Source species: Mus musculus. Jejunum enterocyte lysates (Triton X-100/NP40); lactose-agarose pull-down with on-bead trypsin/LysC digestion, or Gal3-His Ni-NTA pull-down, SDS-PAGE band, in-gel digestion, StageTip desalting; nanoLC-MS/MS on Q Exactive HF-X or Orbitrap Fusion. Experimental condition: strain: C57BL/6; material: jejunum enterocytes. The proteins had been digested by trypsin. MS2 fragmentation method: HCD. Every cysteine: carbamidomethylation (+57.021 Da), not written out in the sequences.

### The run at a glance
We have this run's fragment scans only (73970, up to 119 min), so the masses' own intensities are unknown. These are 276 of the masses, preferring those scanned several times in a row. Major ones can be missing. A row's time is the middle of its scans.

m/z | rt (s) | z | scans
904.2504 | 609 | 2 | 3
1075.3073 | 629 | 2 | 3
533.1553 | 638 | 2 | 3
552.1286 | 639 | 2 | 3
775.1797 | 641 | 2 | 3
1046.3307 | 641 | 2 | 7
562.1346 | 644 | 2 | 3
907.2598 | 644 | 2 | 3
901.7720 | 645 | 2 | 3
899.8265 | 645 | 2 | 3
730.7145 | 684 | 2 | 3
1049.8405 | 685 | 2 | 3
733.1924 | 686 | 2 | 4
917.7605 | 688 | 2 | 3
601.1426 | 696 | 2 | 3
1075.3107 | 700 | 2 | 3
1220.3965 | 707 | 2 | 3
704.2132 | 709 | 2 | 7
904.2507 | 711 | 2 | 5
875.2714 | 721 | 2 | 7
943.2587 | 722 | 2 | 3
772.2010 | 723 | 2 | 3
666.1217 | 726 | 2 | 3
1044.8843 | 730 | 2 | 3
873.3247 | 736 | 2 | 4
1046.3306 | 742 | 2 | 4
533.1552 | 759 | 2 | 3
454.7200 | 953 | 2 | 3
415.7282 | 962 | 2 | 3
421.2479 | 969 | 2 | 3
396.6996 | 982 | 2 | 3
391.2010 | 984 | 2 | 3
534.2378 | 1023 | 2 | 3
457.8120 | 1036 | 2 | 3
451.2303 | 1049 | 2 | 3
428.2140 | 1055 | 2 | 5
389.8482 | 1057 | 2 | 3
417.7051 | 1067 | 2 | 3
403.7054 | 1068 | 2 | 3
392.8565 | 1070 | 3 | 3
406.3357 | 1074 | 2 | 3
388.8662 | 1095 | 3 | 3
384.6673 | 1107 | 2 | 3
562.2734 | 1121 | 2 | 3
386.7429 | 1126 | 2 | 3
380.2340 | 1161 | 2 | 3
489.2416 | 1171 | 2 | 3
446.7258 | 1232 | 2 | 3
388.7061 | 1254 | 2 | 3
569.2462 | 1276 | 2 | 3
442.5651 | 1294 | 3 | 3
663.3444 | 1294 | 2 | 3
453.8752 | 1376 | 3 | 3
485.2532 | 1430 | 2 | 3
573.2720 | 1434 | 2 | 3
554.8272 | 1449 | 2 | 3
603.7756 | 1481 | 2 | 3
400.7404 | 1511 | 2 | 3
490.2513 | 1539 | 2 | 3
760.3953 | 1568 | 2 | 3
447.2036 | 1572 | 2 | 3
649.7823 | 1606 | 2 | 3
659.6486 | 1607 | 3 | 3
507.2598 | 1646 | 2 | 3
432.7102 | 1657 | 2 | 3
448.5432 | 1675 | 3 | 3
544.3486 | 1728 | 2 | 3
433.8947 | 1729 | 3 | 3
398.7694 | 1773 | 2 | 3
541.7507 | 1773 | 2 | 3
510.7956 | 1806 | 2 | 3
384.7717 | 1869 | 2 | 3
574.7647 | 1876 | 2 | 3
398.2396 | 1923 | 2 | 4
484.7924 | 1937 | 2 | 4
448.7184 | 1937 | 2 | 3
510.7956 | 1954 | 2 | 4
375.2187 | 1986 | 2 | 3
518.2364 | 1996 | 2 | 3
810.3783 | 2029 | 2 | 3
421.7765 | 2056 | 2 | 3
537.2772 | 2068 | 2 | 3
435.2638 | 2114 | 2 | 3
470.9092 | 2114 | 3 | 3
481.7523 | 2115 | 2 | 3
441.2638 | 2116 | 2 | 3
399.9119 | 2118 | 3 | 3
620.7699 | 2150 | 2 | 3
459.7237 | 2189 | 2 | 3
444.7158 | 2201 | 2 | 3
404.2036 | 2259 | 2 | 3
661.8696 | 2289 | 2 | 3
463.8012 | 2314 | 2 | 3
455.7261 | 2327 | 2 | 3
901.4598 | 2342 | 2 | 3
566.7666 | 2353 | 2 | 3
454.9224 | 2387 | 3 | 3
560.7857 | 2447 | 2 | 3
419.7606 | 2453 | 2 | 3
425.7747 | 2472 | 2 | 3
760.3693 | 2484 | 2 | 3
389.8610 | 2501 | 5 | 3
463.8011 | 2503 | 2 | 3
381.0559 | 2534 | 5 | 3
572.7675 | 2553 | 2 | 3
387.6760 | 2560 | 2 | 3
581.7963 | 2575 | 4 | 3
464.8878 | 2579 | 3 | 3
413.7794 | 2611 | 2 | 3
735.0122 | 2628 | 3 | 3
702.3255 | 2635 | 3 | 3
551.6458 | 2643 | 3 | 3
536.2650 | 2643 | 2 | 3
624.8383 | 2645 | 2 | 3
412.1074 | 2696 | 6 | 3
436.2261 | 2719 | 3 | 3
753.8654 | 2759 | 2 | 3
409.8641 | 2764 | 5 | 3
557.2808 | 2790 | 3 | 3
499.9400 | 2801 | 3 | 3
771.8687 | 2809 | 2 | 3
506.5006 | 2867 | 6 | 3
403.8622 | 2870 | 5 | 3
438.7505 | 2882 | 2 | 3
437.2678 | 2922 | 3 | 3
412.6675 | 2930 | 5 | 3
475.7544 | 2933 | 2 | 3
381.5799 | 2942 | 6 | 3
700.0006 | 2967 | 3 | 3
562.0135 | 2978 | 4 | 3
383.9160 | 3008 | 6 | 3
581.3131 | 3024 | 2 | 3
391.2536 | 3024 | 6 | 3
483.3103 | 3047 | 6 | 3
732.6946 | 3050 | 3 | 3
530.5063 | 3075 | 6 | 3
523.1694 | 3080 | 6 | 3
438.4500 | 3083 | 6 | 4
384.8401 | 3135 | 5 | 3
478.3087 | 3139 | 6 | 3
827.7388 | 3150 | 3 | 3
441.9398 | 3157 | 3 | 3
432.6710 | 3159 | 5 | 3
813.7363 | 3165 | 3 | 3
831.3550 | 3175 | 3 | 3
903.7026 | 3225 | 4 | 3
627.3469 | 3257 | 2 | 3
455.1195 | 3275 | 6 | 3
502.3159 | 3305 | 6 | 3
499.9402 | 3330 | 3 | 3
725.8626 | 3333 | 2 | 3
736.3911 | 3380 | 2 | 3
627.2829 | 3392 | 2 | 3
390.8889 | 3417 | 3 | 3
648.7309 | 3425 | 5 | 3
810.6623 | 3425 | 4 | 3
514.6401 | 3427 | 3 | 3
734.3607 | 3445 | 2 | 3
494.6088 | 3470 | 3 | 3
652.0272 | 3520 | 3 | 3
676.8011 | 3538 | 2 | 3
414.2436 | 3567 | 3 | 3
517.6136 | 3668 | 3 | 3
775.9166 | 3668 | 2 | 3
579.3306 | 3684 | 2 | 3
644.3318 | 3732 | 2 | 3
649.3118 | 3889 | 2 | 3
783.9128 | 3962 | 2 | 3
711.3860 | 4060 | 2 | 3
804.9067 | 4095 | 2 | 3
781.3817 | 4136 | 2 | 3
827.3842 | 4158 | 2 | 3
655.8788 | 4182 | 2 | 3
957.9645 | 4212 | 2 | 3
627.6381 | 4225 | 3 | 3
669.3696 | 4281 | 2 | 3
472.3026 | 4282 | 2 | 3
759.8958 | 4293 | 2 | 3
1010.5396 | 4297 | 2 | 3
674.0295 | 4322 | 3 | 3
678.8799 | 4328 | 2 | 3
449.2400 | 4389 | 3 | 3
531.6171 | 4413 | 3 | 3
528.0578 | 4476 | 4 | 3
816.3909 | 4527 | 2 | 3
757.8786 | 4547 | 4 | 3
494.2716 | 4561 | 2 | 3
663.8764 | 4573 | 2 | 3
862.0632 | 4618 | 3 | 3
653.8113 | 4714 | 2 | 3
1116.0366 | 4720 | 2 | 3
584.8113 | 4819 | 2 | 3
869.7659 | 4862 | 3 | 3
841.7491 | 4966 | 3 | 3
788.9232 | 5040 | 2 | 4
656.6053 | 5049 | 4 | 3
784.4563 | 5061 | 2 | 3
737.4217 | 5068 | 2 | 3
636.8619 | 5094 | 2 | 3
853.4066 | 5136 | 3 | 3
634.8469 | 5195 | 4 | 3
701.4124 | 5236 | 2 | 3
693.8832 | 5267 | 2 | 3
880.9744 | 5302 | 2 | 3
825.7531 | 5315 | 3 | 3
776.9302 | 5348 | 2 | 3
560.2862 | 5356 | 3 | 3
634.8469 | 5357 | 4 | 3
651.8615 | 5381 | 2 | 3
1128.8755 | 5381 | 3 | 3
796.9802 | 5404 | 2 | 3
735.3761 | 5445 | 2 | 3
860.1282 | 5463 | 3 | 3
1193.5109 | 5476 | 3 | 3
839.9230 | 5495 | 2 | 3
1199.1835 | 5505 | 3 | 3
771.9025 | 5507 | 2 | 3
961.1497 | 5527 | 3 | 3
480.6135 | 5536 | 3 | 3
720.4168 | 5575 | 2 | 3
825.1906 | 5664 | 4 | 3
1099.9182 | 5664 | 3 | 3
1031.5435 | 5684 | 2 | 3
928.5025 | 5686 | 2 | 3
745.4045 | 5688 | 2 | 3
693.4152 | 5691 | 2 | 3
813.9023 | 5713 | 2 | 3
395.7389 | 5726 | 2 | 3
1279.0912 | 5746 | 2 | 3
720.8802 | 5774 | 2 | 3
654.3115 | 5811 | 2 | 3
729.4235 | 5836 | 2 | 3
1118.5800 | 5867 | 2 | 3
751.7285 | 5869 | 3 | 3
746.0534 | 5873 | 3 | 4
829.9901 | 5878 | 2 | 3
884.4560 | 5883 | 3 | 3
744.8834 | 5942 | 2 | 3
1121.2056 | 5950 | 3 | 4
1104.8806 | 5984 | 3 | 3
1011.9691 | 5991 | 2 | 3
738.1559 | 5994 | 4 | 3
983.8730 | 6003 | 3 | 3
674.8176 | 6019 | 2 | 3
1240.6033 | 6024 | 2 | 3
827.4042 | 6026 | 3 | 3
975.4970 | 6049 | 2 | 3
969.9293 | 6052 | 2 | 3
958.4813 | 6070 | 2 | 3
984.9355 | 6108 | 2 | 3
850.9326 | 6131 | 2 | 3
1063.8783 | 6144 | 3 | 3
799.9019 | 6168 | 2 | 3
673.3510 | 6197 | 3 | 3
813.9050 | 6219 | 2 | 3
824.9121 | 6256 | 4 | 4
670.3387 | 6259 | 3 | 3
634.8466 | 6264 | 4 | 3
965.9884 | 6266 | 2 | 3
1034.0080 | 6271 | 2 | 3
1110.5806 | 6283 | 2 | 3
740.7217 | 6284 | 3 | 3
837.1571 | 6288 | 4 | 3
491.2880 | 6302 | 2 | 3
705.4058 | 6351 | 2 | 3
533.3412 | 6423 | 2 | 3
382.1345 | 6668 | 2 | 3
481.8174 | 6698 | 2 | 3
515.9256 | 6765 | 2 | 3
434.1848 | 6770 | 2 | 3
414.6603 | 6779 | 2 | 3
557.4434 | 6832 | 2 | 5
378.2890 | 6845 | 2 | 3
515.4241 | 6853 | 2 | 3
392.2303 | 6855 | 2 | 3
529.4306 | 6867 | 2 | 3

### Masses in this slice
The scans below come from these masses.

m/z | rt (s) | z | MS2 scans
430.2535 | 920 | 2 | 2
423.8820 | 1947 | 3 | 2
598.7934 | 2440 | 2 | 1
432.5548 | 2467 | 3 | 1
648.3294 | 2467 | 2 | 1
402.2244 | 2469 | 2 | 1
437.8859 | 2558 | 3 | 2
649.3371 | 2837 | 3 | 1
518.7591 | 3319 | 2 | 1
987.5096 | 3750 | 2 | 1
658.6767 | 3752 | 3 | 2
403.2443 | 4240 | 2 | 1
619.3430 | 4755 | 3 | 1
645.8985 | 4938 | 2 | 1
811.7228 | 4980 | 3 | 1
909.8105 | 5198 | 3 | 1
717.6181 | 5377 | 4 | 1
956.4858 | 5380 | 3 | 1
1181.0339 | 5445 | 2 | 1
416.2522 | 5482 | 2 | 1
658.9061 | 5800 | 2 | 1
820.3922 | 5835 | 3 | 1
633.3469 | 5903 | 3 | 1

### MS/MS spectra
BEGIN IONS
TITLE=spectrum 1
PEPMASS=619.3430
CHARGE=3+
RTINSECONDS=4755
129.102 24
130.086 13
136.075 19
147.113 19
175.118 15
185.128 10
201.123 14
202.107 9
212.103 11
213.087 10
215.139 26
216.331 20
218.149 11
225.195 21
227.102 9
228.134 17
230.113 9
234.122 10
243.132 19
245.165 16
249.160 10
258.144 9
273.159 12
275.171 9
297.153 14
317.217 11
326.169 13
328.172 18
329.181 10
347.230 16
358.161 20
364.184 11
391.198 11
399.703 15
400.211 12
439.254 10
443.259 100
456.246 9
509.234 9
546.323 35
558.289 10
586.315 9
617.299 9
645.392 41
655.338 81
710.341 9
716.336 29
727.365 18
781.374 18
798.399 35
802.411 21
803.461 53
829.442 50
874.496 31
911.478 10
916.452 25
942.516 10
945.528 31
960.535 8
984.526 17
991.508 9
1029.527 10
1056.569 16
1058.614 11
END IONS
Peak identities: 147.113 y1 +K, 218.149 y2 +A, 317.217 y3 +V, 546.323 y5 +TQ, 645.392 y6 +V, 803.461 y8 +SA, 874.496 y9 +A, 945.528 y10 +A, 1058.614 y11 +L, 243.132 b2 +LE, 358.161 b3 +D, 727.365 b7, 798.399 b8 +A, 911.478 b9 +L, 129.102 y1-18, 130.086 y1-17, 201.123 y2-17, 710.341 b7-17, 781.374 b8-17, 215.139 a2, 212.103 int. AAS-18, 230.113 int. AAS, 258.144 int. SAV, 329.181 int. VTQ
First choice: LEDIANAALAASAVTQVAK [confident, 99%]

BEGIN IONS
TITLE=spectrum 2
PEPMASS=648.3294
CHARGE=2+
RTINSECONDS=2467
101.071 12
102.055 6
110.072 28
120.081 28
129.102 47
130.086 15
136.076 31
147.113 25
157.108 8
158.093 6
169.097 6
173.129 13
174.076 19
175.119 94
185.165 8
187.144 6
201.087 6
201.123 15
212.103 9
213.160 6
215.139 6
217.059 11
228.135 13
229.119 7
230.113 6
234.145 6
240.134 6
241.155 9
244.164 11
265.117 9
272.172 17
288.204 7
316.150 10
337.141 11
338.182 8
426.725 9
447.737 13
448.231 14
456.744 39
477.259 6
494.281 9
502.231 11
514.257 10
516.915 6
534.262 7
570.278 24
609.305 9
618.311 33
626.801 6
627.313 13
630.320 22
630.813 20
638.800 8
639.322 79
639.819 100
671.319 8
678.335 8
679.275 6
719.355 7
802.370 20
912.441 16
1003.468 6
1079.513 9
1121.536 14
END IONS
Peak identities: 175.119 y1 +R, 494.281 y3 +YR, 609.305 y4 +D, 456.744 y6^2+ +FR, 514.257 y7^2+ +D, 802.370 b6, 1121.536 b8 +YR, 157.108 y1-18, 158.093 y1-17, 477.259 y3-17, 447.737 y6-18^2+, 448.231 y6-17^2+, 241.155 a2, 639.322 precursor-18^2+, 639.819 precursor-17^2+, 102.055 imm. E, 120.081 imm. F, 136.076 imm. Y
First choice: (+26)-LEDFRDYRR [fairly confident, 85%]

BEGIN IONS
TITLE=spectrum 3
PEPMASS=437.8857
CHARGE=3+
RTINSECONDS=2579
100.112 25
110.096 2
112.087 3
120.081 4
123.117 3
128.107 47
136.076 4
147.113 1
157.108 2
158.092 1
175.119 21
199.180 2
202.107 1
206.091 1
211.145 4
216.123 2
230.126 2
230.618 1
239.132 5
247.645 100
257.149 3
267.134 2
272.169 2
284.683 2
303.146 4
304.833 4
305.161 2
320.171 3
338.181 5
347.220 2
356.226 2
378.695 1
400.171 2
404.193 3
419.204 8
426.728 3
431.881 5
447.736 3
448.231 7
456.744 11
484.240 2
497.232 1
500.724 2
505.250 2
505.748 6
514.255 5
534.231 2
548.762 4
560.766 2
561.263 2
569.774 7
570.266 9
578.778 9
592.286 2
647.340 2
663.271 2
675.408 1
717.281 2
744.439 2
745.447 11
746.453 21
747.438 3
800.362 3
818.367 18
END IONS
Relative to scan 2, this peptide measures about 15.99 Da heavier. Shared peaks include that scan's y1, y6^2+ and y7^2+. Shifted by that mass: scan 2's b6 to 818.367.
Peak identities: 175.119 y1 +R, 247.645 y3^2+ +YR, 305.161 y4^2+ +D, 456.744 y6^2+ +FR, 304.833 y6^3+, 514.255 y7^2+ +D, 578.778 y8^2+ +E, 400.171 b3 +(ac)-LED, 818.367 b6 +FRD, 157.108 y1-18, 158.092 y1-17, 239.132 y3-17^2+, 592.286 y4-17, 447.736 y6-18^2+, 448.231 y6-17^2+, 505.250 y7-18^2+, 505.748 y7-17^2+, 569.774 y8-18^2+, 570.266 y8-17^2+, 267.134 b2-18, 800.362 b6-18, 128.107 a1, 257.149 a2, 431.881 precursor-18^3+, 320.171 int. YR, 419.204 int. DFR, 534.231 int. DFRD, 112.087 imm. R-17, 120.081 imm. F, 136.076 imm. Y
First choice: (ac)-LEDFRDYRR [fairly confident, 90%]

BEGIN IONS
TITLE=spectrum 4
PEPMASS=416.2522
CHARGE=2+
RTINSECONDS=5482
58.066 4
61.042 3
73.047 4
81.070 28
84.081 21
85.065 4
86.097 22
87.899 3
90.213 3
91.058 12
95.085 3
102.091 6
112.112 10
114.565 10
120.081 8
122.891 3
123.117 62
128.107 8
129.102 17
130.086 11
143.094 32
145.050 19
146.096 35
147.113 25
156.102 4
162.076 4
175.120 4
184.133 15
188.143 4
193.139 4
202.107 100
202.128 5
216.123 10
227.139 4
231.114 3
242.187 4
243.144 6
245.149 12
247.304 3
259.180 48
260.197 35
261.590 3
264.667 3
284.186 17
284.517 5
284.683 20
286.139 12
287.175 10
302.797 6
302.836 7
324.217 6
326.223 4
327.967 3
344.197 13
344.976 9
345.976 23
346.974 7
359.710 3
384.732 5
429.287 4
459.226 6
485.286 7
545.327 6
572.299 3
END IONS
Peak identities: 147.113 y1 +K, 260.197 y2 +I, 545.327 y5 +GLD, 287.175 b2 +(+26)-LF, 344.197 b3 +G, 129.102 y1-18, 130.086 y1-17, 242.187 y2-18, 112.112 a1, 259.180 a2, 286.139 int. GLD, 84.081 imm. K-17, 86.097 imm. L/I, 120.081 imm. F
First choice: (+26)-LFGLDIK [fairly confident, 85%]

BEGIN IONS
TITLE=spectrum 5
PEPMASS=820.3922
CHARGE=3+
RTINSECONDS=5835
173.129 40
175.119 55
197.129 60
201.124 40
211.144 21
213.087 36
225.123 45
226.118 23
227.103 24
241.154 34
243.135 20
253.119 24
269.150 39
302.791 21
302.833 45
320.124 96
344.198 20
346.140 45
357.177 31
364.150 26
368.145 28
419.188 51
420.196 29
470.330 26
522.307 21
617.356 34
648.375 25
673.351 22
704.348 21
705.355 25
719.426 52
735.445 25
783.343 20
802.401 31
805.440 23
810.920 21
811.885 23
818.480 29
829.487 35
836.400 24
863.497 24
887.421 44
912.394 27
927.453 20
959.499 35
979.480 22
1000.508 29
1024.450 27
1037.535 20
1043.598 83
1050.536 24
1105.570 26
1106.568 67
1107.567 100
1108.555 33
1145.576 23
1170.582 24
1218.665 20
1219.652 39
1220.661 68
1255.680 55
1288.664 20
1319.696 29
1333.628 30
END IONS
Peak identities: 887.421 y7, 1000.508 y8 +L, 1333.628 y11 +ADF, 269.150 b2 +(+26)-IE, 783.343 b7, 912.394 b8 +E, 241.154 a2
First choice: (+26)-IEIDNGDELTADFLYDEVHPK [doubtful, 35%]

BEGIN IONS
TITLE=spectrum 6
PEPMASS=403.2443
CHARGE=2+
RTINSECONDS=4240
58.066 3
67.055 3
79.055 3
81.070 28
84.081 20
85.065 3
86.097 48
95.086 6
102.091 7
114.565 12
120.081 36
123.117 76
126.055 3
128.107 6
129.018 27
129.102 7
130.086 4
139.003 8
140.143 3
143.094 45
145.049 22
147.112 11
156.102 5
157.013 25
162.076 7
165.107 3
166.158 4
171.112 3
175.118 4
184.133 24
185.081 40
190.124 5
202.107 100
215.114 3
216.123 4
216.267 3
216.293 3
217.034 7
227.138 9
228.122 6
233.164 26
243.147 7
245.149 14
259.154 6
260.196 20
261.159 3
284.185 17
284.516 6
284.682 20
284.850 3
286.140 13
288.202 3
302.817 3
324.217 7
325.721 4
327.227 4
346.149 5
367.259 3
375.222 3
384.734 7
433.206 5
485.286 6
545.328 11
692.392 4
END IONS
Compared with scan 4, this peptide measures about 26.02 Da lighter. Shared peaks include scan 4's y1, y2 and y5. Moved by the same mass: that scan's b2 to 261.159.
Peak identities: 147.112 y1 +K, 260.196 y2 +I, 375.222 y3 +D, 545.328 y5 +GL, 692.392 y6 +F, 261.159 b2 +LF, 129.102 y1-18, 130.086 y1-17, 243.147 b2-18, 233.164 a2, 286.140 int. GLD, 433.206 int. FGLD, 84.081 imm. K-17, 86.097 imm. L/I, 120.081 imm. F
First choice: LFGLDIK [confident, 98%]

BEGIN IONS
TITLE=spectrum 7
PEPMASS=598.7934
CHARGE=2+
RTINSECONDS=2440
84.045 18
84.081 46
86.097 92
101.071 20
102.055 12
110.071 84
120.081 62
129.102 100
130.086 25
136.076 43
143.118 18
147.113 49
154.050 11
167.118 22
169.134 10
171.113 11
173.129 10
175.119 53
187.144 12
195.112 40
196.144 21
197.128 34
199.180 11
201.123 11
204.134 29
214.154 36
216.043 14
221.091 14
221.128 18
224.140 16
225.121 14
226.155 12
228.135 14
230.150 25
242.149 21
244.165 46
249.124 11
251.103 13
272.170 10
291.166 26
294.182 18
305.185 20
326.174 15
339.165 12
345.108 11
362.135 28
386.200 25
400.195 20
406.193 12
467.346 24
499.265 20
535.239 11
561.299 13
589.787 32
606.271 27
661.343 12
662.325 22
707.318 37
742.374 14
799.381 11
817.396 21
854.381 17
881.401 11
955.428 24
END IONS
Peak identities: 147.113 y1 +K, 204.134 y2 +G, 291.166 y3 +S, 406.193 y4 +D, 535.239 y5 +E, 606.271 y6 +A, 707.318 y7 +T, 854.381 y8 +F, 955.428 y9 +T, 242.149 b2 +QL, 129.102 y1-18, 130.086 y1-17, 224.140 b2-18, 225.121 b2-17, 326.174 b3-17, 101.071 a1, 214.154 a2, 589.787 precursor-18^2+, 84.045 imm. E-18, 84.081 imm. K-17, 86.097 imm. L/I, 102.055 imm. E, 120.081 imm. F
First choice: QLTFTAEDSGK [confident, 99%]

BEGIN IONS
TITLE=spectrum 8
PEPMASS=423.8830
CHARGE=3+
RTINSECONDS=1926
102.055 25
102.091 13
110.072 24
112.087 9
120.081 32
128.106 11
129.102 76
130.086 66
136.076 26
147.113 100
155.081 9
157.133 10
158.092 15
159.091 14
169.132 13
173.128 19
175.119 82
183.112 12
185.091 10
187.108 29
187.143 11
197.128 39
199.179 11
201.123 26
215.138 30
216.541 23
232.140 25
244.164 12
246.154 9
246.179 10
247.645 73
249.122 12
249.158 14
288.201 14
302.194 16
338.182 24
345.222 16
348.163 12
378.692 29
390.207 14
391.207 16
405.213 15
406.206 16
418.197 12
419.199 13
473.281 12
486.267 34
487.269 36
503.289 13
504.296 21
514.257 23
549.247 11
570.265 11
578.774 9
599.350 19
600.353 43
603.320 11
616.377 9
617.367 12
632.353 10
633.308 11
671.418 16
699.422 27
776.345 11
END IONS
Relative to scan 3, this peptide measures about 42.01 Da lighter. Recurring here: scan 3's y1, y3^2+, y7^2+ and y8^2+.
Peak identities: 175.119 y1 +R, 247.645 y3^2+ +YR, 514.257 y7^2+, 578.774 y8^2+ +E, 158.092 y1-17, 570.265 y8-17^2+, 215.138 a2, 102.055 imm. E, 112.087 imm. R-17, 120.081 imm. F, 136.076 imm. Y
First choice: LEDFRDYRR [fairly confident, 90%]

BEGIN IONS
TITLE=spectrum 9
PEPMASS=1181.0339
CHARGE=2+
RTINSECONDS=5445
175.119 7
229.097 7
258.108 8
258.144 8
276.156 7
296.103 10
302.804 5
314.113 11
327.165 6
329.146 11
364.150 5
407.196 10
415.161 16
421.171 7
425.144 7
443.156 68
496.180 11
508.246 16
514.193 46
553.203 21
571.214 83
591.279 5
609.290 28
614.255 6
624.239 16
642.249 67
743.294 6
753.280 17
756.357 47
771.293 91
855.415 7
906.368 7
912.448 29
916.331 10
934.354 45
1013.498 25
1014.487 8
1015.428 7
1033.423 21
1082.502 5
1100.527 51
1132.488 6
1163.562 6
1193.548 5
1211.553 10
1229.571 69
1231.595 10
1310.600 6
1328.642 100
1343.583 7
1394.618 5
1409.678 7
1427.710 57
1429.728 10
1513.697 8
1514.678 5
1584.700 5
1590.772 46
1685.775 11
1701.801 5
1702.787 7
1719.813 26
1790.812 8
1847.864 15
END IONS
Peak identities: 175.119 y1 +R, 1343.583 y12, 1513.697 y14 +GI, 1685.775 y16 +TA
First choice: DEGFNITAGIDEETGFVYGGNR [tentative, 60%]

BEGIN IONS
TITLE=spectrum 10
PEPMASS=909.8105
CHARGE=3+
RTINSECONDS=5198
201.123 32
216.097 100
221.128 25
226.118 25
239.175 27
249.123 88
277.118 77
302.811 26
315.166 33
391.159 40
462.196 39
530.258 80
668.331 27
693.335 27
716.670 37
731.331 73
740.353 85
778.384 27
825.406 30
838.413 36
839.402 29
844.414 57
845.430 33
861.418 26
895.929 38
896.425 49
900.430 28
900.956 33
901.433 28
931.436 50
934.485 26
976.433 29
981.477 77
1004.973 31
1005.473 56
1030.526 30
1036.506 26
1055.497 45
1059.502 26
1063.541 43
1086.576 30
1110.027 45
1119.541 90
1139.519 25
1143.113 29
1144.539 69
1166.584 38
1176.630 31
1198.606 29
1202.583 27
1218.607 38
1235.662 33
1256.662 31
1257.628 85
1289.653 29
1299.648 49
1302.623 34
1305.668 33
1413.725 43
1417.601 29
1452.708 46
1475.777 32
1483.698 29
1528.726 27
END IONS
Peak identities: 1119.541 y10, 1218.607 y11 +V, 1289.653 y12 +A, 1452.708 y13 +Y, 1086.576 y20^2+, 1143.113 y21^2+ +L, 1256.662 y23^2+ +VQ, 216.097 b2 +SQ, 315.166 b3 +V, 1198.606 y22-17^2+
First choice: SQVQLLALDGHLYAVGGECLLSVER [fairly confident, 90%]

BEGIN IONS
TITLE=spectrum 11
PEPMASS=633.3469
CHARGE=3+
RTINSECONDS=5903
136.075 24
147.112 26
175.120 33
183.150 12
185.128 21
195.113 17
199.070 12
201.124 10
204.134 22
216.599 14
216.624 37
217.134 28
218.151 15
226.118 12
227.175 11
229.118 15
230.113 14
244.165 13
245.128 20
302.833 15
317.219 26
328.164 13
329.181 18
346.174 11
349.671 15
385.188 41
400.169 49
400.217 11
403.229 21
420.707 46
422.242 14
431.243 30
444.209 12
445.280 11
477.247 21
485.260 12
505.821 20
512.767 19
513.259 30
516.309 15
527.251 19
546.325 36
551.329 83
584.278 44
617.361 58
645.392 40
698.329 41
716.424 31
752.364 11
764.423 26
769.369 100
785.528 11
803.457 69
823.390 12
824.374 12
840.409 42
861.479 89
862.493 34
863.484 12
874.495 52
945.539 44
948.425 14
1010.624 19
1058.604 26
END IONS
Relative to scan 1, this peptide measures about 42.01 Da heavier. Recurring here: scan 1's y2, y3, y5, y6, y8, y9, y10 and y11. Shifted by that mass: that scan's b3 to 400.169, b7 to 769.369, b8 to 840.409.
Peak identities: 147.112 y1 +K, 218.151 y2 +A, 317.219 y3 +V, 445.280 y4 +Q, 546.325 y5 +T, 645.392 y6 +V, 716.424 y7 +A, 803.457 y8 +S, 874.495 y9 +A, 945.539 y10 +A, 1058.604 y11 +L, 400.169 b3 +(ac)-LED, 513.259 b4 +I, 698.329 b6 +AN, 769.369 b7 +A, 840.409 b8 +A, 201.124 y2-17, 823.390 b8-17, 485.260 a4, 230.113 int. AAS, 328.164 int. ANAA, 329.181 int. VTQ, 400.217 int. AVTQ
First choice: (ac)-LEDIANAALAASAVTQVAK [leaning, 65%]

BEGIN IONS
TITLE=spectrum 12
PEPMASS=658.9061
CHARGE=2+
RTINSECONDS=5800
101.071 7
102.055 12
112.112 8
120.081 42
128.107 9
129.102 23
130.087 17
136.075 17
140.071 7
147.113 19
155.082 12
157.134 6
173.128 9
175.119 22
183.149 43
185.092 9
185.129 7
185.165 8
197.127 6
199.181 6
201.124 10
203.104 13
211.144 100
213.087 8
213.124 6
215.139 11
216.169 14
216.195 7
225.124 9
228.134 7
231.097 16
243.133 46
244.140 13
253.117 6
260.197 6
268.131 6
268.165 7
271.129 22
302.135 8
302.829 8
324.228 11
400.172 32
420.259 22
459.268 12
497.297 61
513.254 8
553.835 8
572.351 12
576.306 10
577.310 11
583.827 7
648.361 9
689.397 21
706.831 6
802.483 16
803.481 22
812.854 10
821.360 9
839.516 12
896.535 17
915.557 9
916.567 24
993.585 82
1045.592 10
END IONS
Peak identities: 175.119 y1 +R, 459.268 y4 +GLN, 572.351 y5 +L, 839.516 y8 +PGL, 420.259 y8^2+, 896.535 y9 +G, 993.585 y10 +P, 497.297 y10^2+, 553.835 y11^2+ +L, 211.144 b2 +(+26)-LA, 324.228 b3 +L, 112.112 a1, 183.149 a2, 268.165 int. LPG
First choice: (+26)-LALPGPGLLGLNR [leaning, 80%]

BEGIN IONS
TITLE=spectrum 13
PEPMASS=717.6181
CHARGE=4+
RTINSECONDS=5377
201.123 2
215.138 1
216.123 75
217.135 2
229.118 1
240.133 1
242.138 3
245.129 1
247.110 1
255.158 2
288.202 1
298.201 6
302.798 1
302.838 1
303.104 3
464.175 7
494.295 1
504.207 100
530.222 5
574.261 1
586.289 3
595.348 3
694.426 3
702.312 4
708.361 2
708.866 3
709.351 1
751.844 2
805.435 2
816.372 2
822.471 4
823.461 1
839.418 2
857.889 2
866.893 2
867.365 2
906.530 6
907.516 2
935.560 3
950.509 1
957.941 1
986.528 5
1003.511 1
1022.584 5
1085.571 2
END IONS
Peak identities: 494.295 y4, 595.348 y5 +T, 694.426 y6 +V, 822.471 y7 +Q, 935.560 y8 +I, 1022.584 y9 +S, 702.312 b13^2+, 751.844 b14^2+ +V, 816.372 b15^2+ +E, 866.893 b16^2+ +T, 805.435 y7-17, 240.133 b2-18, 857.889 b16-18^2+, 957.941 b18-18^2+
First choice: EKEDKGQESVGSEVETLSIQVTSLFK [fairly confident, 90%]

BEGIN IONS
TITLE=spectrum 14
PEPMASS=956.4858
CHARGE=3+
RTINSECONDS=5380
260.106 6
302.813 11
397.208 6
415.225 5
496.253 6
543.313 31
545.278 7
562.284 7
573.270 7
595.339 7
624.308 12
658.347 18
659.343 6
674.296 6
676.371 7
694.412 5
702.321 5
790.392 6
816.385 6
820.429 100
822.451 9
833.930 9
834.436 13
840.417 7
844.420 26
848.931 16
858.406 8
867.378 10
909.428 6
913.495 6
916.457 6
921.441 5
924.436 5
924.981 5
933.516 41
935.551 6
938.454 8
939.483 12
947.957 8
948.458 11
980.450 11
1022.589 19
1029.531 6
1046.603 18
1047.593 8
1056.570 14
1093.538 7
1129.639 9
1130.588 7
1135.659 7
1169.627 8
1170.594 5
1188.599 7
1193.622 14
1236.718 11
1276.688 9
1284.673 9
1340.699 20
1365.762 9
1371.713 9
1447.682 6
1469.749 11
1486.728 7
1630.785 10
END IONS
Same neutral mass as scan 13, in a different charge state and at about the same time. Shared peaks include that scan's b13^2+, b15^2+, y5, y6, y8 and y9.
Peak identities: 595.339 y5, 694.412 y6 +V, 935.551 y8 +IQ, 1022.589 y9 +S, 1135.659 y10 +L, 1236.718 y11 +T, 1365.762 y12 +E, 702.321 b13^2+, 816.385 b15^2+ +VE
First choice: EKEDKGQESVGSEVETLSIQVTSLFK [fairly confident, 90%]
Another precursor seems to contribute: LAMQEFM(ox)ILPVGASSFR (2+), giving 496.253 y4, 573.270 b5, 624.308 y6, 820.429 y8, 867.378 b7, 933.516 y9, 980.450 b8, 1046.603 y10, 1093.538 b9, 1340.699 y12, 1469.749 y13

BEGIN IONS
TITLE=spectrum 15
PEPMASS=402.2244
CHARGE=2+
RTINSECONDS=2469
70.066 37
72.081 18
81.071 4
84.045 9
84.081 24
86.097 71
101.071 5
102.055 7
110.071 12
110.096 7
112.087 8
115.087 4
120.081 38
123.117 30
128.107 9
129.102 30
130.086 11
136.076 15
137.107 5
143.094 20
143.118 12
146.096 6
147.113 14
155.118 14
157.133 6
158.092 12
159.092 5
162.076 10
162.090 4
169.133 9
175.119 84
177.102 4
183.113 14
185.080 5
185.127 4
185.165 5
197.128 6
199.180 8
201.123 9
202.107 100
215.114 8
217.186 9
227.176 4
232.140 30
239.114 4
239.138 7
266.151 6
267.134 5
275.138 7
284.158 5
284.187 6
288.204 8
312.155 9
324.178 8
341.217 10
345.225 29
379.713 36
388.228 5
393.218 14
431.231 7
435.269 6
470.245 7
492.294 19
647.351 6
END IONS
Peak identities: 175.119 y1 +R, 232.140 y2 +G, 345.225 y3 +I, 492.294 y4 +F, 84.045 b1 +(+26)-G, 197.128 b2 +I, 312.155 b3 +D, 158.092 y1-17, 215.114 y2-17, 169.133 a2, 284.158 a3, 393.218 precursor-18^2+, 86.097 imm. L/I, 112.087 imm. R-17, 120.081 imm. F
First choice: (+26)-GIDFIGR [fairly confident, 85%]

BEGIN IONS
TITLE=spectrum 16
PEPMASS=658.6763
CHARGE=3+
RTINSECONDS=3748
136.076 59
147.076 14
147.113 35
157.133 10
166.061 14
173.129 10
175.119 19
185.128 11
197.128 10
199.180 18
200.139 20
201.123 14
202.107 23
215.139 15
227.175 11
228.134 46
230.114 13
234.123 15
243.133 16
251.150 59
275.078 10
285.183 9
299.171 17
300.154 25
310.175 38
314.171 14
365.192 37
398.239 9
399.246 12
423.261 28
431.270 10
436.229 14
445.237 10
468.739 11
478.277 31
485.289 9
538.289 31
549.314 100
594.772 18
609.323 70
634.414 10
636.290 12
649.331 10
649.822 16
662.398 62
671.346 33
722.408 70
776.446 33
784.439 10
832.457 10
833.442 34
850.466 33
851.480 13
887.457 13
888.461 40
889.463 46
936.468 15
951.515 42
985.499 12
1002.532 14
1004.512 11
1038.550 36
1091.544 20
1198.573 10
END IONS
Peak identities: 147.113 y1 +K, 310.175 y2 +Y, 423.261 y3 +L, 538.289 y4 +D, 609.323 y5 +A, 722.408 y6 +L, 850.466 y7 +Q, 951.515 y8 +T, 1038.550 y9 +S, 1198.573 y10 +C, 251.150 b2 +IH, 365.192 b3 +N, 478.277 b4 +L, 549.314 b5 +A, 662.398 b6 +L, 776.446 b7 +N, 936.468 b8 +C, 468.739 b8^2+, 147.076 y2-17^2+, 832.457 y7-18, 833.442 y7-17, 157.133 int. LA-28, 185.128 int. LA, 200.139 int. NL-28, 228.134 int. NL, 230.114 int. TQ, 275.078 int. NC, 299.171 int. NLA, 300.154 int. LAD, 436.229 int. HNLA, 136.076 imm. Y
First choice: IHNLALNCSTQLADLYK [confident, 99%]

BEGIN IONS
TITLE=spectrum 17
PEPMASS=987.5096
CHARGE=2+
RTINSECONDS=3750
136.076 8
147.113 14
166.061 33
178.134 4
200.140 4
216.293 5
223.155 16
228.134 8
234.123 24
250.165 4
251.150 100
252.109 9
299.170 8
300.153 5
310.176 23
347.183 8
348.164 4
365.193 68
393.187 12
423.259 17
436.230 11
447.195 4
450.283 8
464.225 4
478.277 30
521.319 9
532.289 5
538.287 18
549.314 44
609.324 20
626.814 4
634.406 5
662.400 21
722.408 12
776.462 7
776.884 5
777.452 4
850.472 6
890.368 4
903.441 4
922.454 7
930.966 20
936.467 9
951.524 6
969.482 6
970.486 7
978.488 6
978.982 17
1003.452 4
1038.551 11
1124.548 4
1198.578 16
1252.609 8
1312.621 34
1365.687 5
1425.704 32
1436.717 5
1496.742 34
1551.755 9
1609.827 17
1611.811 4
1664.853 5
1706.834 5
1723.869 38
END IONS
Same neutral mass as scan 16, at another charge and at about the same time. The peaks in common include that scan's y2, y3, y4, y5, y6, y7, y9 and y10.
Peak identities: 147.113 y1 +K, 310.176 y2 +Y, 423.259 y3 +L, 538.287 y4 +D, 609.324 y5 +A, 722.408 y6 +L, 850.472 y7 +Q, 1038.551 y9 +ST, 1198.578 y10 +C, 1312.621 y11 +N, 1425.704 y12 +L, 1496.742 y13 +A, 1609.827 y14 +L, 1723.869 y15 +N, 930.966 y16^2+ +H, 251.150 b2 +IH, 365.193 b3 +N, 478.277 b4 +L, 549.314 b5 +A, 662.400 b6 +L, 936.467 b8 +NC, 1124.548 b10 +ST, 1252.609 b11 +Q, 626.814 b11^2+, 1365.687 b12 +L, 1436.717 b13 +A, 1551.755 b14 +D, 1664.853 b15 +L, 1706.834 y15-17, 922.454 y16-17^2+, 347.183 b3-18, 348.164 b3-17, 532.289 b5-17, 223.155 a2, 450.283 a4, 521.319 a5, 634.406 a6, 200.140 int. NL-28, 228.134 int. NL, 252.109 int. HN, 299.170 int. NLA, 300.153 int. LAD, 436.230 int. HNLA, 136.076 imm. Y
First choice: IHNLALNCSTQLADLYK [confident, 99%]

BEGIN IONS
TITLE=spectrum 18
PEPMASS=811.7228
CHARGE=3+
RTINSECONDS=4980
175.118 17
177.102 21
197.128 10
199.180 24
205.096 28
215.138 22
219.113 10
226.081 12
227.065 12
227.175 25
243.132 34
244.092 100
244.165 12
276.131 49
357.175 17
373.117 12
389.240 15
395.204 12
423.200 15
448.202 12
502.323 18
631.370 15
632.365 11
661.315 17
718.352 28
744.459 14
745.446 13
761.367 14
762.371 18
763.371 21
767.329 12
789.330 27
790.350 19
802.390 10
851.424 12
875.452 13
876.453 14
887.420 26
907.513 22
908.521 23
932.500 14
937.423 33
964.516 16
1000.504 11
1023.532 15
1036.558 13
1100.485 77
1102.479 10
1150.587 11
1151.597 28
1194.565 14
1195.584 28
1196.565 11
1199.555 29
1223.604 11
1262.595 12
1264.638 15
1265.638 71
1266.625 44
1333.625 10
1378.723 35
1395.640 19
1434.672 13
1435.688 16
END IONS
Peak identities: 244.165 y2 +PK, 887.420 y7, 1000.504 y8 +L, 1262.595 y10 +DF, 1333.625 y11 +A, 1434.672 y12 +T, 243.132 b2 +IE, 215.138 a2
First choice: IEIDNGDELTADFLYDEVHPK [fairly confident, 90%]
Another precursor seems to contribute: DQLNDQYLELLEK (2+), giving 244.092 b2, 357.175 b3, 389.240 y3, 502.323 y4, 907.513 y7, 1150.587 y9, 1264.638 y10

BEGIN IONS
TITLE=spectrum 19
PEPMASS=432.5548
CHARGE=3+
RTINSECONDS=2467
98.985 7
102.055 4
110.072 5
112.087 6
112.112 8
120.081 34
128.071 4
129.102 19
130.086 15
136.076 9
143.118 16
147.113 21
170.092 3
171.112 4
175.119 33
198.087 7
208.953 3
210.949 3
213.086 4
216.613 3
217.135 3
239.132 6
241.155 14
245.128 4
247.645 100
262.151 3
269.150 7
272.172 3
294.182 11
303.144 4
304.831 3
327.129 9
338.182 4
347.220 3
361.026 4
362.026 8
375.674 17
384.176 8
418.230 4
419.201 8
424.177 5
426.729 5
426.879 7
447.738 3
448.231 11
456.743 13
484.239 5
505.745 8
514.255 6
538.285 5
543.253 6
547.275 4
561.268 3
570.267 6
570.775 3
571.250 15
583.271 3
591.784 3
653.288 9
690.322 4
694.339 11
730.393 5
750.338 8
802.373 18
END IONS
The same neutral mass as scan 2, at another charge and at about the same time. Recurring here: that scan's b6, y1, y6^2+ and y7^2+.
Peak identities: 175.119 y1 +R, 247.645 y3^2+ +YR, 456.743 y6^2+ +FRD, 304.831 y6^3+, 514.255 y7^2+ +D, 269.150 b2 +(+26)-LE, 384.176 b3 +D, 802.373 b6 +FRD, 561.268 b8^2+ +YR, 239.132 y3-17^2+, 447.738 y6-18^2+, 448.231 y6-17^2+, 505.745 y7-17^2+, 570.267 y8-17^2+, 112.112 a1, 241.155 a2, 426.879 precursor-17^3+, 419.201 int. DFR, 102.055 imm. E, 112.087 imm. R-17, 120.081 imm. F, 136.076 imm. Y
First choice: (+26)-LEDFRDYRR [leaning, 80%]

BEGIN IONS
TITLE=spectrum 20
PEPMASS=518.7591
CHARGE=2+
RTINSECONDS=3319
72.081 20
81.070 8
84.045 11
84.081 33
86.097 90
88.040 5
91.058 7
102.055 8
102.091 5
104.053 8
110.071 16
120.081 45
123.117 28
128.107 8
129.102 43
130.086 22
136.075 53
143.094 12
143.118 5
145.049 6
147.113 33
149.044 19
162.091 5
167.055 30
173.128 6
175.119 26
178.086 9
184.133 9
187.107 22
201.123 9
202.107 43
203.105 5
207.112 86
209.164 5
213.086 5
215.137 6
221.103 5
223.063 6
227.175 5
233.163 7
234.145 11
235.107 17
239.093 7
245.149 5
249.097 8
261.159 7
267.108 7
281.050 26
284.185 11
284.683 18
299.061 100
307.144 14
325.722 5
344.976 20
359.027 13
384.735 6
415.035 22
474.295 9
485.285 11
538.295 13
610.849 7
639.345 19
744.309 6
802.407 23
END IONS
Peak identities: 175.119 y1 +R, 538.295 y4 +SYL, 639.345 y5 +T, 802.407 y6 +Y, 235.107 b2 +SF, 207.112 a2, 86.097 imm. L/I, 120.081 imm. F, 136.075 imm. Y
First choice: SFYTSYLR [confident, 99%]

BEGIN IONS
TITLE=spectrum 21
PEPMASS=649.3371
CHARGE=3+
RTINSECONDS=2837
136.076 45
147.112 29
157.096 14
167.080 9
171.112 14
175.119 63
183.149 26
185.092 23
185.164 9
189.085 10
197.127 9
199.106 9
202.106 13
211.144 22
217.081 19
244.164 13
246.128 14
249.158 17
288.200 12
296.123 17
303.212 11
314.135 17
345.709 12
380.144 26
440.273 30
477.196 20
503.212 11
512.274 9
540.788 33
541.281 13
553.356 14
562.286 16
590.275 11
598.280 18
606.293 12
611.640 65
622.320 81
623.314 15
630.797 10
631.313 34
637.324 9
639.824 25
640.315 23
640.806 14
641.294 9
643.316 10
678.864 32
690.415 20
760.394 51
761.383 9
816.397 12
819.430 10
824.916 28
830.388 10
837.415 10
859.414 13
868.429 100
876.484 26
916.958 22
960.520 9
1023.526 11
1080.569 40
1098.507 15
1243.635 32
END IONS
Peak identities: 175.119 y1 +R, 303.212 y2 +K, 440.273 y3 +H, 553.356 y4 +I, 690.415 y5 +H, 345.709 y5^2+, 876.484 y7 +GE, 512.274 y8^2+ +F, 1080.569 y9 +G, 540.788 y9^2+, 1243.635 y10 +Y, 622.320 y10^2+, 678.864 y11^2+ +I, 760.394 y12^2+ +Y, 824.916 y13^2+ +E, 868.429 y14^2+ +S, 916.958 y15^2+ +P, 611.640 y15^3+, 211.144 b2 +LP, 590.275 b5 +SEY, 816.397 y13-17^2+, 183.149 a2, 562.286 a5, 157.096 int. PS-28, 167.080 int. PS-18, 185.092 int. PS, 189.085 int. SE-28, 217.081 int. SE, 296.123 int. PSE-18, 314.135 int. PSE, 380.144 int. SEY, 477.196 int. PSEY, 136.076 imm. Y
First choice: LPSEYIYGFGEHIHKR [confident, 99%]

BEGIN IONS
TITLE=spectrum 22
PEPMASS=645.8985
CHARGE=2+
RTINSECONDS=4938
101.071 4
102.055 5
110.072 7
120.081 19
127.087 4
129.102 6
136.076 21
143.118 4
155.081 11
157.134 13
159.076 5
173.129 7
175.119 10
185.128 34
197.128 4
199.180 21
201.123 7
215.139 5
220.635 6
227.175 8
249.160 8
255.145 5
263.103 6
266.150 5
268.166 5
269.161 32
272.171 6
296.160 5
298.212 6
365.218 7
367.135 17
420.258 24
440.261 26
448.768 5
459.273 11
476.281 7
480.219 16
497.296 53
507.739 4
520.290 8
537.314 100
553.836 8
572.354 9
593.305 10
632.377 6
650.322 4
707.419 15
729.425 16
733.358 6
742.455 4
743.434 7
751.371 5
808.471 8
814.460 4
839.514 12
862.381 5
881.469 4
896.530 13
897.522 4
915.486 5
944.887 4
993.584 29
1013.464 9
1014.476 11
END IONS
Peak identities: 175.119 y1 +R, 459.273 y4 +GLN, 572.354 y5 +L, 742.455 y7 +GL, 839.514 y8 +P, 420.258 y8^2+, 896.530 y9 +G, 448.768 y9^2+, 993.584 y10 +P, 497.296 y10^2+, 553.836 y11^2+ +L, 185.128 b2 +LA, 298.212 b3 +L, 440.261 y9-17^2+, 157.134 a2, 268.166 int. LPG, 365.218 int. LPGP
First choice: LALPGPGLLGLNR [confident, 99%]
Another precursor seems to contribute: DNHLLGTFDLTGIPPAPR (3+), giving 272.171 y2, 367.135 b3, 480.219 b4, 537.314 y5, 593.305 b5, 650.322 b6, 707.419 y7, 751.371 b7, 808.471 y8, 1013.464 b9

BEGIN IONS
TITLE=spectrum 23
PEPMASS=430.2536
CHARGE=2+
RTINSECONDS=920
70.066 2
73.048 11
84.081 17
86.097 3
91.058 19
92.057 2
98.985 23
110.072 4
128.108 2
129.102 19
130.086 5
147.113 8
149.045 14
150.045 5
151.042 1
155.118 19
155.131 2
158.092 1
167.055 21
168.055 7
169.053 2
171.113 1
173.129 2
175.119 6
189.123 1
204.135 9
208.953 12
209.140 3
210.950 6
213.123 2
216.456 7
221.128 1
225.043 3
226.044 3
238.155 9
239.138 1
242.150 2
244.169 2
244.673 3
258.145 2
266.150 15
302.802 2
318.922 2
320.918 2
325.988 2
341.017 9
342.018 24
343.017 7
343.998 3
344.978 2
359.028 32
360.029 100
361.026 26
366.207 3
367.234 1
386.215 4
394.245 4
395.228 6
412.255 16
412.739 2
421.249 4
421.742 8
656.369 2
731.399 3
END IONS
Peak identities: 147.113 y1 +K, 204.135 y2 +G, 731.399 y6, 366.207 y6^2+, 656.369 b5, 129.102 y1-18, 130.086 y1-17, 421.249 precursor-18^2+, 421.742 precursor-17^2+, 84.081 imm. K-17, 86.097 imm. L/I
First choice: KLREEGK [fairly confident, 90%]

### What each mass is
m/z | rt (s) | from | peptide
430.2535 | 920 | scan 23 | KLREEGK
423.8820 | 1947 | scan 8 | LEDFRDYRR
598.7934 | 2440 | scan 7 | QLTFTAEDSGK
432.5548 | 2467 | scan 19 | (+26)-LEDFRDYRR (uncertain)
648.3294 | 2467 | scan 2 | (+26)-LEDFRDYRR
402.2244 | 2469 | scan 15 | (+26)-GIDFIGR
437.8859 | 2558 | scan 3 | (ac)-LEDFRDYRR
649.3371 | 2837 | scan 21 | LPSEYIYGFGEHIHKR
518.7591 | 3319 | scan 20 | SFYTSYLR
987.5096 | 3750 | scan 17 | IHNLALNCSTQLADLYK
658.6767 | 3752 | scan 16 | IHNLALNCSTQLADLYK
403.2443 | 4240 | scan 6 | LFGLDIK
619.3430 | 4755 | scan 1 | LEDIANAALAASAVTQVAK
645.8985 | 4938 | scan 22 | LALPGPGLLGLNR
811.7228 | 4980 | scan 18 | IEIDNGDELTADFLYDEVHPK
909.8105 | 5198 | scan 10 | SQVQLLALDGHLYAVGGECLLSVER
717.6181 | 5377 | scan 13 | EKEDKGQESVGSEVETLSIQVTSLFK
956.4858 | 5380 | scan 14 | EKEDKGQESVGSEVETLSIQVTSLFK
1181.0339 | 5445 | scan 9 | DEGFNITAGIDEETGFVYGGNR (uncertain)
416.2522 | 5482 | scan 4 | (+26)-LFGLDIK
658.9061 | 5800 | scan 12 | (+26)-LALPGPGLLGLNR (uncertain)
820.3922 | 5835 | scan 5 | (+26)-IEIDNGDELTADFLYDEVHPK (only a guess)
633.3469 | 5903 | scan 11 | (ac)-LEDIANAALAASAVTQVAK (uncertain)